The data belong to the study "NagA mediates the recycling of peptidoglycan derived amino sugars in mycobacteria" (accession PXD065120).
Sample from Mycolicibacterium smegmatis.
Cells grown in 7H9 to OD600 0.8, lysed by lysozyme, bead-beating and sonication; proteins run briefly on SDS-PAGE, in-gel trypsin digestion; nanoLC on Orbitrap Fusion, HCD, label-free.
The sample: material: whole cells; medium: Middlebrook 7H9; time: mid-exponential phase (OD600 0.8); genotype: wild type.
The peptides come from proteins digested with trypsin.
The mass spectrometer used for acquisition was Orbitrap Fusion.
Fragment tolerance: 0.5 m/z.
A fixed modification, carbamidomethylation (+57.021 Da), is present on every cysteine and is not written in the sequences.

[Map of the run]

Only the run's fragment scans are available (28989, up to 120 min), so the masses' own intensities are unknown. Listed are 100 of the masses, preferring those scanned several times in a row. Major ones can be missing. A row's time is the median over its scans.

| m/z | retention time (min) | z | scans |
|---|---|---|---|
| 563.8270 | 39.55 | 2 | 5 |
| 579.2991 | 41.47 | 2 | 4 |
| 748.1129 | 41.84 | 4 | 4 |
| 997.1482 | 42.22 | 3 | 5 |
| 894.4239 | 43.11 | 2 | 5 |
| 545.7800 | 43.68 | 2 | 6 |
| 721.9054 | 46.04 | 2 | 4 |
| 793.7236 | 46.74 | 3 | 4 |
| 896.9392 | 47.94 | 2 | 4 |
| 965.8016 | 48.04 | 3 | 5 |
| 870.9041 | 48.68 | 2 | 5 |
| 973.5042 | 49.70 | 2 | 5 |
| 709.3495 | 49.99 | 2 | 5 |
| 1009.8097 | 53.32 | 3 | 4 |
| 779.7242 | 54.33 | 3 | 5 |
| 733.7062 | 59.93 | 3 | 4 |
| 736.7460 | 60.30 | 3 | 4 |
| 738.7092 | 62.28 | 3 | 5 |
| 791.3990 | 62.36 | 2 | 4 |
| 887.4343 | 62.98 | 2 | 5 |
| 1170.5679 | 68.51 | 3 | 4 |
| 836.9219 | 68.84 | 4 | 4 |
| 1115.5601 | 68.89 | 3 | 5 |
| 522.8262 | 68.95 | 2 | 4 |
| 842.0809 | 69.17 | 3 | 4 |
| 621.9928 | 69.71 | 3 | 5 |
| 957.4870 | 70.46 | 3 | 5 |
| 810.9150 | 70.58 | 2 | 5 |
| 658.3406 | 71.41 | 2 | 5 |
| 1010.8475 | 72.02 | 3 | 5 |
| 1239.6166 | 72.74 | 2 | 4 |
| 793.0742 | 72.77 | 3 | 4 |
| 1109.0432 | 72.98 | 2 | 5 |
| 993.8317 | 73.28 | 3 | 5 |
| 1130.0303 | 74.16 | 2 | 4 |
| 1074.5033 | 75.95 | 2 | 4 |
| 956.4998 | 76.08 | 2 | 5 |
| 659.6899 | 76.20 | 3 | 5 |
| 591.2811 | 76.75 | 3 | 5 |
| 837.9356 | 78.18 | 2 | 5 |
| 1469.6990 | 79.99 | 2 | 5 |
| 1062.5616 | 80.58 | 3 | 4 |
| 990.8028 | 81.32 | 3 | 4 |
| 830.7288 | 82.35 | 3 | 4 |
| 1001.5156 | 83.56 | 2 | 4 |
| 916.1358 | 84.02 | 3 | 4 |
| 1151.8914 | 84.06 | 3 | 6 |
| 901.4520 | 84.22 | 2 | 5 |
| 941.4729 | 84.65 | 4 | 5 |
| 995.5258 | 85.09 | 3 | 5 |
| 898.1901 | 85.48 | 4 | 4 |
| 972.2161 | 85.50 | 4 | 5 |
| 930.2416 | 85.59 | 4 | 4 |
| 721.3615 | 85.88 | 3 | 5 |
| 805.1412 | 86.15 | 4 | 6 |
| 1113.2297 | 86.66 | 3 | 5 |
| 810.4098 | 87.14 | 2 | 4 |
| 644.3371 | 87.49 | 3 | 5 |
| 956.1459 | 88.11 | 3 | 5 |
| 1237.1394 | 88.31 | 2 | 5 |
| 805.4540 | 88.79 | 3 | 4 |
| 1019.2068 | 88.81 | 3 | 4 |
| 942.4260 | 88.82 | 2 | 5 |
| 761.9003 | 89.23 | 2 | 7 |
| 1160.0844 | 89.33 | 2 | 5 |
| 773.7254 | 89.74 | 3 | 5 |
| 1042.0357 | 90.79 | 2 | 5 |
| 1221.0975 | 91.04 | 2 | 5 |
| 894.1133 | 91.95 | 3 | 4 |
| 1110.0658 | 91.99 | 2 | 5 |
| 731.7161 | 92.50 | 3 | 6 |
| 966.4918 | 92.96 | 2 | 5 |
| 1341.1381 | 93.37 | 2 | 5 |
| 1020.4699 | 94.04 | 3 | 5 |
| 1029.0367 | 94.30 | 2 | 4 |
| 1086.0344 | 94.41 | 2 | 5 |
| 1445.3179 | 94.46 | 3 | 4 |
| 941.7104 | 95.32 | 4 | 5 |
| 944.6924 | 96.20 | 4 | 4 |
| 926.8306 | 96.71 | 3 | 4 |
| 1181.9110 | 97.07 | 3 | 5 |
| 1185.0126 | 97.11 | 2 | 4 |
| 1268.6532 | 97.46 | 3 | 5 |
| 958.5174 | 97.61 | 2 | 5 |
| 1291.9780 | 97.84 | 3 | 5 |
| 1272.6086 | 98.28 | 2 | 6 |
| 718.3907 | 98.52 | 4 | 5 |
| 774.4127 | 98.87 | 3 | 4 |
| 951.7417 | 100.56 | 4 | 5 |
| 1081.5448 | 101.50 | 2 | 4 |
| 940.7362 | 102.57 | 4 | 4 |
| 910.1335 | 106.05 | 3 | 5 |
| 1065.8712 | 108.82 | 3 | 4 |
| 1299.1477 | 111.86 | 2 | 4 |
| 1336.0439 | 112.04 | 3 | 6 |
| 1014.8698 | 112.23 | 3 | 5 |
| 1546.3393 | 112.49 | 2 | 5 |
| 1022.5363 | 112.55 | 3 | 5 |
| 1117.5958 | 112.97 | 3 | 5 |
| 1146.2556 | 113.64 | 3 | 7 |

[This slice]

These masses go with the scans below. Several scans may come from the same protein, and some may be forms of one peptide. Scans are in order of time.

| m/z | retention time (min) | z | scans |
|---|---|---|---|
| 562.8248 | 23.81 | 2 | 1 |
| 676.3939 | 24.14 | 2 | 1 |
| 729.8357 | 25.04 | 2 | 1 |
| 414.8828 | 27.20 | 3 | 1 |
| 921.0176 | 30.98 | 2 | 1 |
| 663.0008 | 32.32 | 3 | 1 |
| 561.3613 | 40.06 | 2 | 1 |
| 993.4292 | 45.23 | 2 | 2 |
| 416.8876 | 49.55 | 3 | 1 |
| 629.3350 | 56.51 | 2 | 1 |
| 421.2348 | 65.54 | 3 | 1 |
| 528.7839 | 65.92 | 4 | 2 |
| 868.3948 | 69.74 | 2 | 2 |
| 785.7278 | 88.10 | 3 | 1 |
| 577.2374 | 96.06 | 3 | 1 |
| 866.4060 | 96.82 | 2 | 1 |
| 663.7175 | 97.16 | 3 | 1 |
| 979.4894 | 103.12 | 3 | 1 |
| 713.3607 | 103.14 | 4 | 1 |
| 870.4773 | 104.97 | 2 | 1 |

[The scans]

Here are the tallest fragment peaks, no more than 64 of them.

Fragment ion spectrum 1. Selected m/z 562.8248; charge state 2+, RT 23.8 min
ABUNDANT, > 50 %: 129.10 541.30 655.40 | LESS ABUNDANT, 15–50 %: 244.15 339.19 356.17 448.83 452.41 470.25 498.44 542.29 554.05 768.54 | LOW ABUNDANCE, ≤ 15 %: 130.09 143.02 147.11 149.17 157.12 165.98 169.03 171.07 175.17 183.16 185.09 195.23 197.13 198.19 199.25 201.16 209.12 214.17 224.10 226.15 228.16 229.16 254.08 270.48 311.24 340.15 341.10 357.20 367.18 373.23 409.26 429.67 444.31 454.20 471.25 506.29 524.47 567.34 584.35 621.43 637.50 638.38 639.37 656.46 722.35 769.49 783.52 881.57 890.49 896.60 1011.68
Peak annotations: [(175.17, "y_1 +R"), (373.23, "y_3 +PT"), (444.31, "y_4 +A"), (541.30, "y_5 +P"), (655.40, "y_6 +N"), (768.54, "y_7 +L"), (896.60, "y_8 +K"), (448.83, "y_8++"), (1011.68, "y_9 +D"), (506.29, "y_9++"), (229.16, "b_2 +LD"), (357.20, "b_3 +K"), (470.25, "b_4 +L"), (584.35, "b_5 +N"), (157.12, "y_1-H2O"), (356.17, "y_3-NH3"), (638.38, "y_6-NH3"), (339.19, "b_3-H2O"), (452.41, "b_4-H2O"), (567.34, "b_5-NH3"), (201.16, "a_2"), (554.05, "p-H2O++"), (471.25, "b_4 13C"), (542.29, "y_5 13C"), (639.37, "y_6-NH3 13C"), (656.46, "y_6 13C"), (769.49, "y_7 13C")]
Best candidate: LDKLNPAPTR
Chance of being right: 99%
Not ruled out: none found
Protein: Coenzyme F420-dependent N5 N10-methylene tetrahydromethanopterin reductase-like protein (MSMEI_6722, I7FVZ5)

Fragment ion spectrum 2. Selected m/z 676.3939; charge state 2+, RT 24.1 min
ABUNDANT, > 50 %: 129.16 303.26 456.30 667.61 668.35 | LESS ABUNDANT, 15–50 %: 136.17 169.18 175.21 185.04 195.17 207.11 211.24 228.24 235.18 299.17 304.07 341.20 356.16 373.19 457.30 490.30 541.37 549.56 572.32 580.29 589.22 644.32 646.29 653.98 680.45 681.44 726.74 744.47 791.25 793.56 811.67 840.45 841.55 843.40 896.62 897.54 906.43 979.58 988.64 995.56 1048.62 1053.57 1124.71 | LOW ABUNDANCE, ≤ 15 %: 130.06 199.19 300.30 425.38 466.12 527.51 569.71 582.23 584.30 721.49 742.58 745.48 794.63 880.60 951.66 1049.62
Compared with scan 1, this peptide measures about 227.14 Da heavier. Shared peaks include that scan's y_1, y_3, y_5 and y_8. Moved by the same mass: that scan's b_2 to 456.30 (b_4 here), b_3 to 584.30 (b_5 here), b_5 to 811.67 (b_7 here).
Peak annotations: [(175.21, "y_1 +R"), (373.19, "y_3 +PT"), (541.37, "y_5 +PA"), (896.62, "y_8 +KLN"), (1124.71, "y_10 +LD"), (228.24, "b_2 +AR"), (341.20, "b_3 +L"), (456.30, "b_4 +D"), (584.30, "b_5 +K"), (811.67, "b_7 +LN"), (979.58, "b_9 +PA"), (490.30, "b_9++"), (211.24, "b_2-NH3"), (680.45, "b_6-NH3"), (793.56, "b_7-H2O"), (880.60, "a_8"), (951.66, "a_9"), (667.61, "p-H2O++"), (668.35, "p-NH3++"), (457.30, "b_4 13C"), (794.63, "b_7-H2O 13C"), (897.54, "y_8 13C")]
Best candidate: ARLDKLNPAPTR
Chance of being right: 99%
Not ruled out: none found
Protein: Coenzyme F420-dependent N5 N10-methylene tetrahydromethanopterin reductase-like protein (MSMEI_6722, I7FVZ5)

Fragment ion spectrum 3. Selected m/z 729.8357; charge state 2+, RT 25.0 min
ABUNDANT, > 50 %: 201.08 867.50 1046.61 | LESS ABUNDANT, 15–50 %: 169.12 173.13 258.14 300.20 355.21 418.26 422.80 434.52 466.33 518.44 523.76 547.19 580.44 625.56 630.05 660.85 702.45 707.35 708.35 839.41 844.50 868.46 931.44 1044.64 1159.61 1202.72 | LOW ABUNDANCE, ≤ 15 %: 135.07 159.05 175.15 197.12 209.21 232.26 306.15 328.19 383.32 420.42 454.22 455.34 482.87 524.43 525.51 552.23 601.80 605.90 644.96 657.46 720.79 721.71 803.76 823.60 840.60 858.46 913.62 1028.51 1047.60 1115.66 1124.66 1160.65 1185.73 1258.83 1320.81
Peak annotations: [(175.15, "y_1 +R"), (232.26, "y_2 +G"), (418.26, "y_4 +SV"), (547.19, "y_5 +E"), (707.35, "y_6 +C"), (844.50, "y_7 +H"), (422.80, "y_7++"), (931.44, "y_8 +S"), (466.33, "y_8++"), (1046.61, "y_9 +D"), (523.76, "y_9++"), (1159.61, "y_10 +L"), (580.44, "y_10++"), (630.05, "y_11++ +V"), (201.08, "b_2 +AE"), (300.20, "b_3 +V"), (913.62, "y_8-H2O"), (1028.51, "y_9-H2O"), (173.13, "a_2"), (720.79, "p-H2O++"), (708.35, "y_6 13C"), (1047.60, "y_9 13C"), (1160.65, "y_10 13C")]
Best candidate: AEVLDSHCESVGR
Chance of being right: 99%
Not ruled out: none found
Protein: Coenzyme F420-dependent N5 N10-methylene tetrahydromethanopterin reductase-like protein (MSMEI_6722, I7FVZ5)

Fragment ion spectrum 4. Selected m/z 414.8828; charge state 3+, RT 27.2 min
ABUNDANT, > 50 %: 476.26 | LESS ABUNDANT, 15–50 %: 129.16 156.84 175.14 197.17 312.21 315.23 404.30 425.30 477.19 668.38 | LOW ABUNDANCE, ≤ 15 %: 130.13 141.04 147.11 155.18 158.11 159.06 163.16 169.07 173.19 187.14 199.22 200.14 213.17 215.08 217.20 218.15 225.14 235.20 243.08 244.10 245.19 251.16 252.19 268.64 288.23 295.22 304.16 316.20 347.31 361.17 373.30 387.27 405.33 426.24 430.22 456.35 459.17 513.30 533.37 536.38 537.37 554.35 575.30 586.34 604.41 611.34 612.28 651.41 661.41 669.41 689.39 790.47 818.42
Peak annotations: [(175.14, "y_1 +R"), (312.21, "y_2 +H"), (156.84, "y_2++"), (425.30, "y_3 +L"), (554.35, "y_4 +E"), (611.34, "y_5 +G"), (668.38, "y_6 +G"), (304.16, "b_2 +RF"), (361.17, "b_3 +G"), (476.26, "b_4 +D"), (575.30, "b_5 +V"), (288.23, "b_5++"), (689.39, "b_7 +GG"), (818.42, "b_8 +E"), (158.11, "y_1-NH3"), (459.17, "b_4-NH3"), (129.16, "a_1"), (295.22, "y_2-NH3 or y_8+++"), (426.24, "y_3 13C"), (477.19, "b_4 13C"), (612.28, "y_5 13C"), (669.41, "y_6 13C")]
Best candidate: RFGDVGGELHR
Chance of being right: 99%
Not ruled out: none found
Protein: 3-methyl-2-oxobutanoate hydroxymethyltransferase (panB, A0R087)

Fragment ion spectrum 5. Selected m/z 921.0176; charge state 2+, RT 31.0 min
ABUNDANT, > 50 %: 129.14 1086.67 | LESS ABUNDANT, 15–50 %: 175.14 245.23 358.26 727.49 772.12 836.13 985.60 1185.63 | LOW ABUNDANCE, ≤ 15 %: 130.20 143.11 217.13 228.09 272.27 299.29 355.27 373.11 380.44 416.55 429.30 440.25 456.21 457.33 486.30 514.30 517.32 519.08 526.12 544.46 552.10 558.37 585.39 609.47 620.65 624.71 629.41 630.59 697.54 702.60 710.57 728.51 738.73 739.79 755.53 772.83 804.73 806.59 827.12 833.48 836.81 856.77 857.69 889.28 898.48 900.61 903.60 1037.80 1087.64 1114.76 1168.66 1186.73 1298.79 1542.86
Peak annotations: [(175.14, "y_1 +R"), (727.49, "y_6"), (898.48, "y_8 +GN"), (985.60, "y_9 +S"), (1086.67, "y_10 +T"), (1185.63, "y_11 +V"), (1298.79, "y_12 +L"), (1542.86, "y_14 +PF"), (772.12, "y_14++"), (836.13, "y_15++ +K"), (299.29, "b_3 +AVK"), (755.53, "b_7"), (1114.76, "b_11"), (1168.66, "y_11-NH3"), (827.12, "y_15-H2O++"), (143.11, "a_2"), (728.51, "y_6 13C"), (1087.64, "y_10 13C"), (1186.73, "y_11 13C")]
Best candidate: AVKPFLVTSGNPPTKER
Chance of being right: 99%
Not ruled out: none found
Protein: succinate dehydrogenase (sdhB, I7G4J1)

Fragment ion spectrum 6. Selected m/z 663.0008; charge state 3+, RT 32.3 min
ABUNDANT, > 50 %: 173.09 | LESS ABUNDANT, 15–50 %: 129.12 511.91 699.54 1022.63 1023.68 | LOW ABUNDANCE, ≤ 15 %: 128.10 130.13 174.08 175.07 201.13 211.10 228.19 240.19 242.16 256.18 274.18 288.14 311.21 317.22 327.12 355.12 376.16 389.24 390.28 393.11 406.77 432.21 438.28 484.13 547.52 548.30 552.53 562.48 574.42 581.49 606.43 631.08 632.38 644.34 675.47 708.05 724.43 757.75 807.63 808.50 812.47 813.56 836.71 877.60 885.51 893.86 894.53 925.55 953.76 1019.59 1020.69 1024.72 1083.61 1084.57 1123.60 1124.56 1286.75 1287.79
Peak annotations: [(317.22, "y_3 +AAR"), (432.21, "y_4 +D"), (274.18, "y_5++ +D"), (675.47, "y_6 +K"), (812.47, "y_7 +H"), (406.77, "y_7++"), (925.55, "y_8 +L"), (1022.63, "y_9 +P"), (511.91, "y_9++"), (1123.60, "y_10 +T"), (562.48, "y_10++"), (1286.75, "y_11 +Y"), (708.05, "y_12++ +Q"), (836.71, "y_15++ +GTV"), (201.13, "b_2 +SI"), (228.19, "y_2-H2O"), (355.12, "b_4-H2O"), (173.09, "a_2"), (288.14, "a_3"), (813.56, "y_7 13C"), (1124.56, "y_10 13C"), (1287.79, "y_11 13C")]
Best candidate: SIDGTVQYTPLHKDDAAR
Chance of being right: 99%
Not ruled out: none found
Protein: Ribosomal-protein-alanine acetyltransferase (rimI, A0QSS0)

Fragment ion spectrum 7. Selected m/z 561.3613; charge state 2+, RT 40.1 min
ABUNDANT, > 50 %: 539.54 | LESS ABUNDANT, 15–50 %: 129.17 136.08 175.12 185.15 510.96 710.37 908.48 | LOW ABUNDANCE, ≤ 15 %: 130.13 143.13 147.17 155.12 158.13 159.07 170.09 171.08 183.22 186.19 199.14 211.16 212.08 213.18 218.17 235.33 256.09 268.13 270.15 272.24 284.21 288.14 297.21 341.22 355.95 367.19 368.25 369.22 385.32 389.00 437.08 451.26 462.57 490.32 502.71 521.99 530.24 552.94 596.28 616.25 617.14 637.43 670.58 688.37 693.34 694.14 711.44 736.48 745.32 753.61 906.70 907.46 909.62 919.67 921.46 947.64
Peak annotations: [(175.12, "y_1 +R"), (288.14, "y_2 +L"), (385.32, "y_3 +P"), (753.61, "y_6 +VIR"), (510.96, "y_9++ +PGI"), (199.14, "b_2 +TP"), (256.09, "b_3 +G"), (369.22, "b_4 +I"), (947.64, "b_9"), (158.13, "y_1-NH3"), (270.15, "y_2-H2O"), (367.19, "y_3-H2O"), (637.43, "y_5-NH3"), (736.48, "y_6-NH3"), (906.70, "y_8-NH3"), (171.08, "a_2"), (341.22, "a_4"), (919.67, "a_9")]
Best candidate: TPGIVIRPLR
Chance of being right: 99%
Not ruled out: none found
Protein: Acyl-CoA dehydrogenase (MSMEG_6041, A0R527)

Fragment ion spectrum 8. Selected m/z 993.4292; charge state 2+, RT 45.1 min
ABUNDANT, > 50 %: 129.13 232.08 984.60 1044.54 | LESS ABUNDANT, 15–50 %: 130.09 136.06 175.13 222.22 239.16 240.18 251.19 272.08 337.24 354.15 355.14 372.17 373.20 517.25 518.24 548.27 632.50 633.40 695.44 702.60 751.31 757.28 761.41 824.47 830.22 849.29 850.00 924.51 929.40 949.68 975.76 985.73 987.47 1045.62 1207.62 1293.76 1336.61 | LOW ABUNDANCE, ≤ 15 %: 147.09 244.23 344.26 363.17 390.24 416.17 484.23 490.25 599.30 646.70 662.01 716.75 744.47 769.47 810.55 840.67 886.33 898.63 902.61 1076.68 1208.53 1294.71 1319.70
Peak annotations: [(175.13, "y_1 +R"), (390.24, "y_4 +AGS"), (548.27, "y_6 +GT"), (695.44, "y_7 +F"), (824.47, "y_8 +E"), (987.47, "y_9 +Y"), (1044.54, "y_10 +G"), (1207.62, "y_11 +Y"), (1336.61, "y_12 +E"), (929.40, "y_16++"), (372.17, "b_3 +QKD"), (244.23, "y_2-H2O"), (373.20, "y_4-NH3"), (239.16, "b_2-H2O"), (354.15, "b_3-H2O"), (355.14, "b_3-NH3"), (517.25, "b_4-H2O"), (518.24, "b_4-NH3"), (761.41, "b_6-H2O"), (924.51, "b_7-H2O"), (344.26, "a_3"), (751.31, "a_6"), (984.60, "p-H2O++"), (136.06, "Y immonium"), (1045.62, "y_10 13C"), (1208.53, "y_11 13C")]
Best candidate: QKDYDEYGYEFGTAGSR
Chance of being right: 99%
Not ruled out: none found
Protein: Coenzyme F420-dependent N5 N10-methylene tetrahydromethanopterin reductase-like protein (MSMEI_6722, I7FVZ5)

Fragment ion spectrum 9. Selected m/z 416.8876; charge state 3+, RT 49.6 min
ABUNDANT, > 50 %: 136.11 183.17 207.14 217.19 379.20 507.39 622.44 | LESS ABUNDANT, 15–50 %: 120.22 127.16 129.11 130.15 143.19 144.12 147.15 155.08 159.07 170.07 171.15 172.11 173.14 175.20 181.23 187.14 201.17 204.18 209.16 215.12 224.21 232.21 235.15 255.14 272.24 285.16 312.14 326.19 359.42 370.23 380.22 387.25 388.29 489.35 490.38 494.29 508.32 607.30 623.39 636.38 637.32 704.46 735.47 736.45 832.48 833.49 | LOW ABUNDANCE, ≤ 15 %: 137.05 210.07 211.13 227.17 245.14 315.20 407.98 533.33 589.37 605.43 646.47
Peak annotations: [(175.20, "y_1 +R"), (489.35, "y_5"), (636.38, "y_6 +F"), (589.37, "y_11++"), (235.15, "b_2 +AY"), (494.29, "b_10++"), (217.19, "b_2-H2O"), (207.14, "a_2"), (245.14, "y_2-NH3 or y_5++"), (387.25, "y_7++ or b_4-H2O"), (120.22, "F immonium"), (136.11, "Y immonium"), (637.32, "y_6 13C")]
Best candidate: AYGIAHFLGGSR
Chance of being right: 99%
Not ruled out: none found
Protein: Acyl-CoA dehydrogenase (MSMEG_6041, A0R527)

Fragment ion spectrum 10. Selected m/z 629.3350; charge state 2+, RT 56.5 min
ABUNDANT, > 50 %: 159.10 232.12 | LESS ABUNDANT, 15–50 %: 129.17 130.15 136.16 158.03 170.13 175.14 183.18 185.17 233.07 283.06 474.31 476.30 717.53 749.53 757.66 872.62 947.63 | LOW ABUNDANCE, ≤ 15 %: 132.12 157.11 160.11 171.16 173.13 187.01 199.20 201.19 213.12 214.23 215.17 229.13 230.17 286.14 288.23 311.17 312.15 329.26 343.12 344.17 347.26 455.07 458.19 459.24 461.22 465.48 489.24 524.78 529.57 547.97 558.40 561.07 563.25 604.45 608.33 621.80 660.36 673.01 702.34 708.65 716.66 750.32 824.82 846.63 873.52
Peak annotations: [(175.14, "y_1 +R"), (232.12, "y_2 +G"), (329.26, "y_3 +P"), (476.30, "y_4 +F"), (604.45, "y_5 +K"), (717.53, "y_6 +L"), (846.63, "y_7 +E"), (947.63, "y_8 +T"), (474.31, "y_8++"), (547.97, "y_9++ +F"), (311.17, "b_2 +YF"), (214.23, "y_2-H2O")]
Best candidate: YFTELKFPGR
Chance of being right: 99%
Not ruled out: none found
Protein: Thioesterase superfamily protein (MSMEG_0128, A0QNQ6)

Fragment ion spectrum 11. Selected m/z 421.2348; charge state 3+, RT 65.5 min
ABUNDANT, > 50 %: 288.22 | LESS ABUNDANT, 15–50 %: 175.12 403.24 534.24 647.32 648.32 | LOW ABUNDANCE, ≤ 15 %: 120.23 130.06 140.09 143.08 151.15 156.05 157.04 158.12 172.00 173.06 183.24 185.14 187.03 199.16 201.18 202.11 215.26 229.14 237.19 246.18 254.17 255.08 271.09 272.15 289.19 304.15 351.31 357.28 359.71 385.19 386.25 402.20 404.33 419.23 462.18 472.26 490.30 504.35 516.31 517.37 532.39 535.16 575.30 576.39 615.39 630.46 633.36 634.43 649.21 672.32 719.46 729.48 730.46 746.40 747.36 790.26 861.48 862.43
Peak annotations: [(175.12, "y_1 +R"), (288.22, "y_2 +I"), (403.24, "y_3 +D"), (516.31, "y_4 +L"), (615.39, "y_5 +V"), (730.46, "y_6 +D"), (575.30, "y_9++ +DRF"), (229.14, "b_2 +ID"), (647.32, "b_5 +RFD"), (746.40, "b_6 +V"), (158.12, "y_1-NH3"), (271.09, "y_2-NH3"), (201.18, "a_2"), (404.33, "y_3 13C"), (648.32, "b_5 13C"), (747.36, "b_6 13C")]
Best candidate: IDRFDVLDIR
Chance of being right: 99%
Not ruled out: none found
Protein: tRNA pseudouridine synthase B (truB, I7G914)

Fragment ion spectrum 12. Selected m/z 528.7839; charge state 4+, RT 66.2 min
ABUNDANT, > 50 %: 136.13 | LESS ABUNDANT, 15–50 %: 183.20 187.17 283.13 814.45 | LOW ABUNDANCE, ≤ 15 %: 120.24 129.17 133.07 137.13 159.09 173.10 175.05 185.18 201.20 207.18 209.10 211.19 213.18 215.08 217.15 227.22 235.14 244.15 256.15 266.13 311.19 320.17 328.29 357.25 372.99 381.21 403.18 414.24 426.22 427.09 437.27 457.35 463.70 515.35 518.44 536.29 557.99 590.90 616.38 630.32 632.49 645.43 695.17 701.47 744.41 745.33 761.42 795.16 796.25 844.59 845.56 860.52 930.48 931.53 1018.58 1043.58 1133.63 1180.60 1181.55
Peak annotations: [(175.05, "y_1 +R"), (536.29, "y_4 +FVD"), (744.41, "y_6 +HA"), (930.48, "y_7 +W"), (1043.58, "y_8 +I"), (1180.60, "y_9 +H"), (590.90, "y_9++"), (695.17, "y_11++ +HA"), (795.16, "y_13++ +AE"), (844.59, "y_14++ +V"), (215.08, "b_2 +TL"), (187.17, "a_2"), (120.24, "F immonium"), (159.09, "W immonium"), (745.33, "y_6 13C"), (931.53, "y_7 13C"), (1181.55, "y_9 13C")]
Best candidate: TLPLVAEHAHIWHAFVDR
Chance of being right: 99%
Not ruled out: none found
Protein: Coenzyme F420-dependent N5 N10-methylene tetrahydromethanopterin reductase-like protein (MSMEI_6722, I7FVZ5)

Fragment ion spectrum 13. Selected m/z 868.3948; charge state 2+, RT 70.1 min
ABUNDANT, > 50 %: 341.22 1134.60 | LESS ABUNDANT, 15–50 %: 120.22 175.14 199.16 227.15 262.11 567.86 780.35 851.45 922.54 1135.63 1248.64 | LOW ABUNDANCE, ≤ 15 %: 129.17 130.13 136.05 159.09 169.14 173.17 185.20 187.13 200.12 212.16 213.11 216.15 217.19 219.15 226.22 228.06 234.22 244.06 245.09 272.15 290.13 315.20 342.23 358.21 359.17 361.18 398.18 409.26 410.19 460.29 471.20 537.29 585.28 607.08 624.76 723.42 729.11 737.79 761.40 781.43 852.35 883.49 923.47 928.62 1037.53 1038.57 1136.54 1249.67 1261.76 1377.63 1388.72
Peak annotations: [(175.14, "y_1 +R"), (409.26, "y_3 +SF"), (537.29, "y_4 +Q"), (723.42, "y_5 +W"), (780.35, "y_6 +G"), (851.45, "y_7 +A"), (922.54, "y_8 +A"), (1037.53, "y_9 +D"), (1134.60, "y_10 +P"), (567.86, "y_10++"), (1248.64, "y_11 +N"), (624.76, "y_11++"), (1377.63, "y_12 +E"), (737.79, "y_13++ +P"), (262.11, "b_2 +FN"), (359.17, "b_3 +P"), (244.06, "b_2-H2O"), (245.09, "b_2-NH3"), (341.22, "b_3-H2O"), (471.20, "b_4-NH3"), (585.28, "b_5-NH3"), (234.22, "a_2"), (460.29, "a_4"), (159.09, "W immonium"), (781.43, "y_6 13C"), (852.35, "y_7 13C"), (923.47, "y_8 13C"), (1038.57, "y_9 13C"), (1135.63, "y_10 13C"), (1249.67, "y_11 13C")]
Best candidate: FNPENPDAAGWQSFR
Chance of being right: 99%
Not ruled out: none found
Protein: succinate dehydrogenase (sdhB, I7G4J1)

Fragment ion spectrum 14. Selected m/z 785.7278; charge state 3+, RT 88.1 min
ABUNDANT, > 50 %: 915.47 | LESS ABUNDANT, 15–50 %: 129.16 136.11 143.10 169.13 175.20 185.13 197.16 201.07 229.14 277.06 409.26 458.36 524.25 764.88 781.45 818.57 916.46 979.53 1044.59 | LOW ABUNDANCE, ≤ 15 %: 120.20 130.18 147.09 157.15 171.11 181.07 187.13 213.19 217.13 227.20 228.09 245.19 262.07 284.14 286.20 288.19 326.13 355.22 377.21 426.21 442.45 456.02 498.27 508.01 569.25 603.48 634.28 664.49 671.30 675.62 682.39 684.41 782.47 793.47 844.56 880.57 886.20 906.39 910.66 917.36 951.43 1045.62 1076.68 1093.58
Peak annotations: [(175.20, "y_1 +R"), (409.26, "y_3 +AY"), (524.25, "y_4 +D"), (671.30, "y_5 +F"), (818.57, "y_6 +F"), (915.47, "y_7 +P"), (458.36, "y_7++"), (171.11, "b_2 +GL"), (157.15, "y_1-H2O"), (143.10, "a_2"), (1044.59, "y_8 or y_17++"), (120.20, "F immonium"), (136.11, "Y immonium"), (916.46, "y_7 13C")]
Best candidate: GLPVEKDLVVNM[Oxidation]EPFFDAYR
Chance of being right: 99%
Not ruled out: none found
Protein: succinate dehydrogenase (sdhB, I7G4J1)

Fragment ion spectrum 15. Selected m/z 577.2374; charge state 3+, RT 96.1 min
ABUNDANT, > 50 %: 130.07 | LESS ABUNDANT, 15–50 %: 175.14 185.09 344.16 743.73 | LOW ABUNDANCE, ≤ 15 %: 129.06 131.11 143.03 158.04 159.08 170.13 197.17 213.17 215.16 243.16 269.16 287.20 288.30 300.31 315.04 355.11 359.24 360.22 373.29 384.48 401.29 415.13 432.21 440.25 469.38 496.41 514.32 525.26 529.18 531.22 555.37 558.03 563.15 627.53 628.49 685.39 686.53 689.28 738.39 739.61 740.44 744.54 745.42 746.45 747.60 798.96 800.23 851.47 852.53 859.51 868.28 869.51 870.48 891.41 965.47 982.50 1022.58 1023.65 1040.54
Peak annotations: [(175.14, "y_1 +R")]
Best candidate: DYDEYGYEFGTAGSR
Chance of being right: 90%
Not ruled out: none found
Protein: Coenzyme F420-dependent N5 N10-methylene tetrahydromethanopterin reductase-like protein (MSMEI_6722, I7FVZ5)

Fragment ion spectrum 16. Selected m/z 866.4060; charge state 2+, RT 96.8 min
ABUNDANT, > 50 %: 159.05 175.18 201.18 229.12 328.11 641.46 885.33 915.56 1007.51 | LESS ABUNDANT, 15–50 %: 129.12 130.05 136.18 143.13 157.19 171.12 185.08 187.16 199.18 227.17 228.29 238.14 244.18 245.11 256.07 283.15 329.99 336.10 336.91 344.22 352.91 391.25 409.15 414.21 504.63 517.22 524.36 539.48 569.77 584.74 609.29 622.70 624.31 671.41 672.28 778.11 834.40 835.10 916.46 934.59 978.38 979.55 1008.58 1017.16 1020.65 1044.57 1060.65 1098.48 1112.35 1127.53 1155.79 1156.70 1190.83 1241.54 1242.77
Against scan 14, the neutral mass is about 623.36 Da lighter. The peaks in common include that scan's y_1, y_3, y_4, y_5 and y_7.
Peak annotations: [(175.18, "y_1 +R"), (409.15, "y_3 +AY"), (524.36, "y_4 +D"), (671.41, "y_5 +F"), (915.56, "y_7 +PF"), (1044.57, "y_8 +E"), (229.12, "b_2 +DL"), (328.11, "b_3 +V"), (157.19, "y_1-H2O"), (391.25, "y_3-H2O"), (201.18, "a_2"), (136.18, "Y immonium"), (672.28, "y_5 13C"), (916.46, "y_7 13C")]
Best candidate: DLVVNM[Oxidation]EPFFDAYR
Chance of being right: 99%
Not ruled out: none found
Protein: succinate dehydrogenase (sdhB, I7G4J1)

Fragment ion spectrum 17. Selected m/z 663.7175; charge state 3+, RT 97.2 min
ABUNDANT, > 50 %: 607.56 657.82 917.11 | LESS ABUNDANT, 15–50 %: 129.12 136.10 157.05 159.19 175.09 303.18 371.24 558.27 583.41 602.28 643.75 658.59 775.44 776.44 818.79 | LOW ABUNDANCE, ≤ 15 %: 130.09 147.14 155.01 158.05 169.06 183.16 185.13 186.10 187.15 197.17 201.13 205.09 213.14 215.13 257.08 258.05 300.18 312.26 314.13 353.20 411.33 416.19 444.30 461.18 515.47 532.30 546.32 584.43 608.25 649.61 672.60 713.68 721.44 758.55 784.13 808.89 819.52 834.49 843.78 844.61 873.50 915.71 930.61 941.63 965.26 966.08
Peak annotations: [(175.09, "y_1 +R"), (303.18, "y_3 +AG"), (461.18, "y_5 +SA"), (532.30, "y_6 +A"), (758.55, "y_8 +LL"), (873.50, "y_9 +D"), (515.47, "y_10++ +R"), (607.56, "y_12++ +AI"), (713.68, "y_14++ +PD"), (818.79, "y_16++ +PI"), (353.20, "b_3 +RPV"), (775.44, "b_7"), (558.27, "b_10++ +AIR"), (672.60, "b_12++ +DL"), (843.78, "b_16++"), (157.05, "y_1-H2O"), (215.13, "y_2-NH3"), (129.12, "a_1"), (657.82, "p-H2O+++"), (776.44, "b_7 13C")]
Best candidate: RPVPIPDAIRDLLASAAGR as its M+1 isotope
Chance of being right: 99%
Not ruled out: none found
Protein: Thioesterase superfamily protein (MSMEG_0128, A0QNQ6)

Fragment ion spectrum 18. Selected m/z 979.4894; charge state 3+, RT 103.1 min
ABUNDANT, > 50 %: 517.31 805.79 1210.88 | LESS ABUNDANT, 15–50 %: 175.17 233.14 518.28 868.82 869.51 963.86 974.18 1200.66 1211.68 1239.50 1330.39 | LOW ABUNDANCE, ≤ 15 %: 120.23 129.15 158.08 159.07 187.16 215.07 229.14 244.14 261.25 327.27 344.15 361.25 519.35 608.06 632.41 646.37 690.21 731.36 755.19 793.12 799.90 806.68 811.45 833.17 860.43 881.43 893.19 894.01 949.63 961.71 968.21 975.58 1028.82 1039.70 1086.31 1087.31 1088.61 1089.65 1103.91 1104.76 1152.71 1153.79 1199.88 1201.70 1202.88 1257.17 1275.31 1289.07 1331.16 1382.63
Peak annotations: [(175.17, "y_1 +R"), (361.25, "y_2 +W"), (517.31, "y_4 +GV"), (632.41, "y_5 +D"), (731.36, "y_6 +V"), (860.43, "y_7 +E"), (1200.66, "y_10 +ILN"), (793.12, "y_13++ +RLD"), (893.19, "y_15++ +AE"), (963.86, "y_17++ +AA"), (1028.82, "y_18++ +E"), (1086.31, "y_19++ +D"), (805.79, "y_21+++ +SR"), (261.25, "b_2 +FI"), (881.43, "b_7"), (811.45, "b_14++"), (868.82, "b_15++ +D"), (1103.91, "b_19++"), (1210.88, "b_21++ +VD"), (1239.50, "b_22++ +G"), (1289.07, "b_23++ +V"), (158.08, "y_1-NH3"), (344.15, "y_2-NH3"), (233.14, "a_2"), (159.07, "W immonium"), (518.28, "y_4 13C"), (1201.70, "y_10 13C")]
Best candidate: FIFDSRDEAAAERLDILNEVDGVWR
Chance of being right: 99%
Not ruled out: none found
Protein: succinate dehydrogenase (sdhB, I7G4J1)

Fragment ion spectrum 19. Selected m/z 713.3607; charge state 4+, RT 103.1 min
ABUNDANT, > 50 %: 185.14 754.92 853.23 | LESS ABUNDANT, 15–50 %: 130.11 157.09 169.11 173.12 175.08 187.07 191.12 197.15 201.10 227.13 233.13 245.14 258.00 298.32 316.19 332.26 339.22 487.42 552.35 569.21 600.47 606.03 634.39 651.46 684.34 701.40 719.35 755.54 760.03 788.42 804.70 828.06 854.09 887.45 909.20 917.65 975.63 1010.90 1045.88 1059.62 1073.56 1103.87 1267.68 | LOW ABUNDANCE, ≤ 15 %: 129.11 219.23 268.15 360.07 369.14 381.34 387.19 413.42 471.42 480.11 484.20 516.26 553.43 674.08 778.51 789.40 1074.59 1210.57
Peak annotations: [(175.08, "y_1 +R"), (552.35, "y_4 +YVD"), (651.46, "y_5 +V"), (788.42, "y_6 +H"), (887.45, "y_7 +V"), (1073.56, "y_8 +W"), (1210.57, "y_9 +H"), (1267.68, "y_10 +G"), (719.35, "y_12++ +AV"), (754.92, "y_13++ +A"), (804.70, "y_14++ +V"), (853.23, "y_15++ +P"), (569.21, "y_15+++"), (917.65, "y_16++ +E"), (1010.90, "y_18++ +AD"), (1103.87, "y_20++ +DA"), (185.14, "b_2 +LA"), (298.32, "b_3 +L"), (516.26, "b_5 +FA"), (157.09, "y_1-H2O or a_2"), (606.03, "y_9++ or y_16-H2O+++"), (634.39, "y_10++ or y_5-NH3"), (553.43, "y_4 13C"), (789.40, "y_6 13C"), (1074.59, "y_8 13C")]
Best candidate: LALFAEDAADEPVAAVGHWVHVYVDR
Chance of being right: 99%
Not ruled out: none found
Protein: Thioesterase superfamily protein (MSMEG_0128, A0QNQ6)

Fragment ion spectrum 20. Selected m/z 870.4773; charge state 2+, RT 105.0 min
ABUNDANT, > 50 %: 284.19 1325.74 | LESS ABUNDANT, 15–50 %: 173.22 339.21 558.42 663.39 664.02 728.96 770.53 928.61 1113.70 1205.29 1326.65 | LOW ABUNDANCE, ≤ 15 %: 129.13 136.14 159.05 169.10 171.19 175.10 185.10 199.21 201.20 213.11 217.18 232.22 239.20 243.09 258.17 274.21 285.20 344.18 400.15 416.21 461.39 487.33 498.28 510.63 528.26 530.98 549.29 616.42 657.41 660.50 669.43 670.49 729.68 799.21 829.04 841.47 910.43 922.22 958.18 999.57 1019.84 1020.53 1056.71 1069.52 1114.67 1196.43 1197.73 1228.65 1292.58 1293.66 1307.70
Peak annotations: [(175.10, "y_1 +R"), (232.22, "y_2 +G"), (416.21, "y_4 +AI"), (487.33, "y_5 +A"), (558.42, "y_6 +A"), (657.41, "y_7 +V"), (770.53, "y_8 +L"), (841.47, "y_9 +A"), (928.61, "y_10 +S"), (999.57, "y_11 +A"), (1056.71, "y_12 +G"), (1113.70, "y_13 +G"), (1228.65, "y_14 +D"), (1325.74, "y_15 +P"), (663.39, "y_15++"), (728.96, "y_16++ +M"), (171.19, "b_2 +IG"), (284.19, "b_3 +L"), (910.43, "y_10-H2O"), (1307.70, "y_15-H2O"), (1114.67, "y_13 13C"), (1326.65, "y_15 13C")]
Best candidate: IGLMPDGGASALVAAAIGR
Chance of being right: 99%
Not ruled out: none found
Protein: Enoyl-CoA hydratase PaaB (MSMEG_5185, A0R2P3)

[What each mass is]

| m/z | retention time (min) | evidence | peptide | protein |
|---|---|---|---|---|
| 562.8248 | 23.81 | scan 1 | LDKLNPAPTR | Coenzyme F420-dependent N5 N10-methylene tetrahydromethanopterin reductase-like protein (I7FVZ5) |
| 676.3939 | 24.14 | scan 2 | ARLDKLNPAPTR | Coenzyme F420-dependent N5 N10-methylene tetrahydromethanopterin reductase-like protein (I7FVZ5) |
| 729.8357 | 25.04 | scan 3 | AEVLDSHCESVGR | Coenzyme F420-dependent N5 N10-methylene tetrahydromethanopterin reductase-like protein (I7FVZ5) |
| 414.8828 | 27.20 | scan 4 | RFGDVGGELHR | panB |
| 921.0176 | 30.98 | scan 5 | AVKPFLVTSGNPPTKER | sdhB |
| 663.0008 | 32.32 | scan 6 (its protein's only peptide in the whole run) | SIDGTVQYTPLHKDDAAR | rimI (rests on one peptide) |
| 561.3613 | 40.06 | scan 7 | TPGIVIRPLR | Acyl-CoA dehydrogenase (A0R527) |
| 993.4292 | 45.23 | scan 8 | QKDYDEYGYEFGTAGSR | Coenzyme F420-dependent N5 N10-methylene tetrahydromethanopterin reductase-like protein (I7FVZ5) |
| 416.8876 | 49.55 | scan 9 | AYGIAHFLGGSR | Acyl-CoA dehydrogenase (A0R527) |
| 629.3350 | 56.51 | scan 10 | YFTELKFPGR | Thioesterase superfamily protein (A0QNQ6) |
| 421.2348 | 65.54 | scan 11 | IDRFDVLDIR | truB |
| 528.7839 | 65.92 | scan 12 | TLPLVAEHAHIWHAFVDR | Coenzyme F420-dependent N5 N10-methylene tetrahydromethanopterin reductase-like protein (I7FVZ5) |
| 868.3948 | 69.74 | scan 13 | FNPENPDAAGWQSFR | sdhB |
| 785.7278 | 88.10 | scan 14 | GLPVEKDLVVNM[Oxidation]EPFFDAYR | sdhB |
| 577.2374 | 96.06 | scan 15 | DYDEYGYEFGTAGSR | Coenzyme F420-dependent N5 N10-methylene tetrahydromethanopterin reductase-like protein (I7FVZ5) |
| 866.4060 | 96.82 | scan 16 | DLVVNM[Oxidation]EPFFDAYR | sdhB |
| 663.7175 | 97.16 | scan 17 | RPVPIPDAIRDLLASAAGR as its M+1 isotope | Thioesterase superfamily protein (A0QNQ6) |
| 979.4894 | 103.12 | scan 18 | FIFDSRDEAAAERLDILNEVDGVWR | sdhB |
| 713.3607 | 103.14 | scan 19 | LALFAEDAADEPVAAVGHWVHVYVDR | Thioesterase superfamily protein (A0QNQ6) |
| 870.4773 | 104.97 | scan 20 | IGLMPDGGASALVAAAIGR | Enoyl-CoA hydratase PaaB (A0R2P3) |

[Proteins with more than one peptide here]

- Scans 1, 2, 3, 8, 12 and 15: 6 peptides of Coenzyme F420-dependent N5 N10-methylene tetrahydromethanopterin reductase-like protein (MSMEI_6722, I7FVZ5). These scans cover residues 113-129, 142-153, 167-184 and 191-203 of its 265 residues.
- Scans 5, 13, 14, 16 and 18: 5 peptides of succinate dehydrogenase (sdhB, I7G4J1). These scans cover residues 33-47, 122-158 and 205-229 of its 261 residues.
- Scans 7 and 9: 2 peptides of Acyl-CoA dehydrogenase (MSMEG_6041, A0R527). These scans cover residues 323-334 and 533-542 of its 714 residues.
- Scans 10, 17 and 19: 3 peptides of Thioesterase superfamily protein (MSMEG_0128, A0QNQ6). These scans cover residues 74-83, 102-127 and 131-149 of its 149 residues.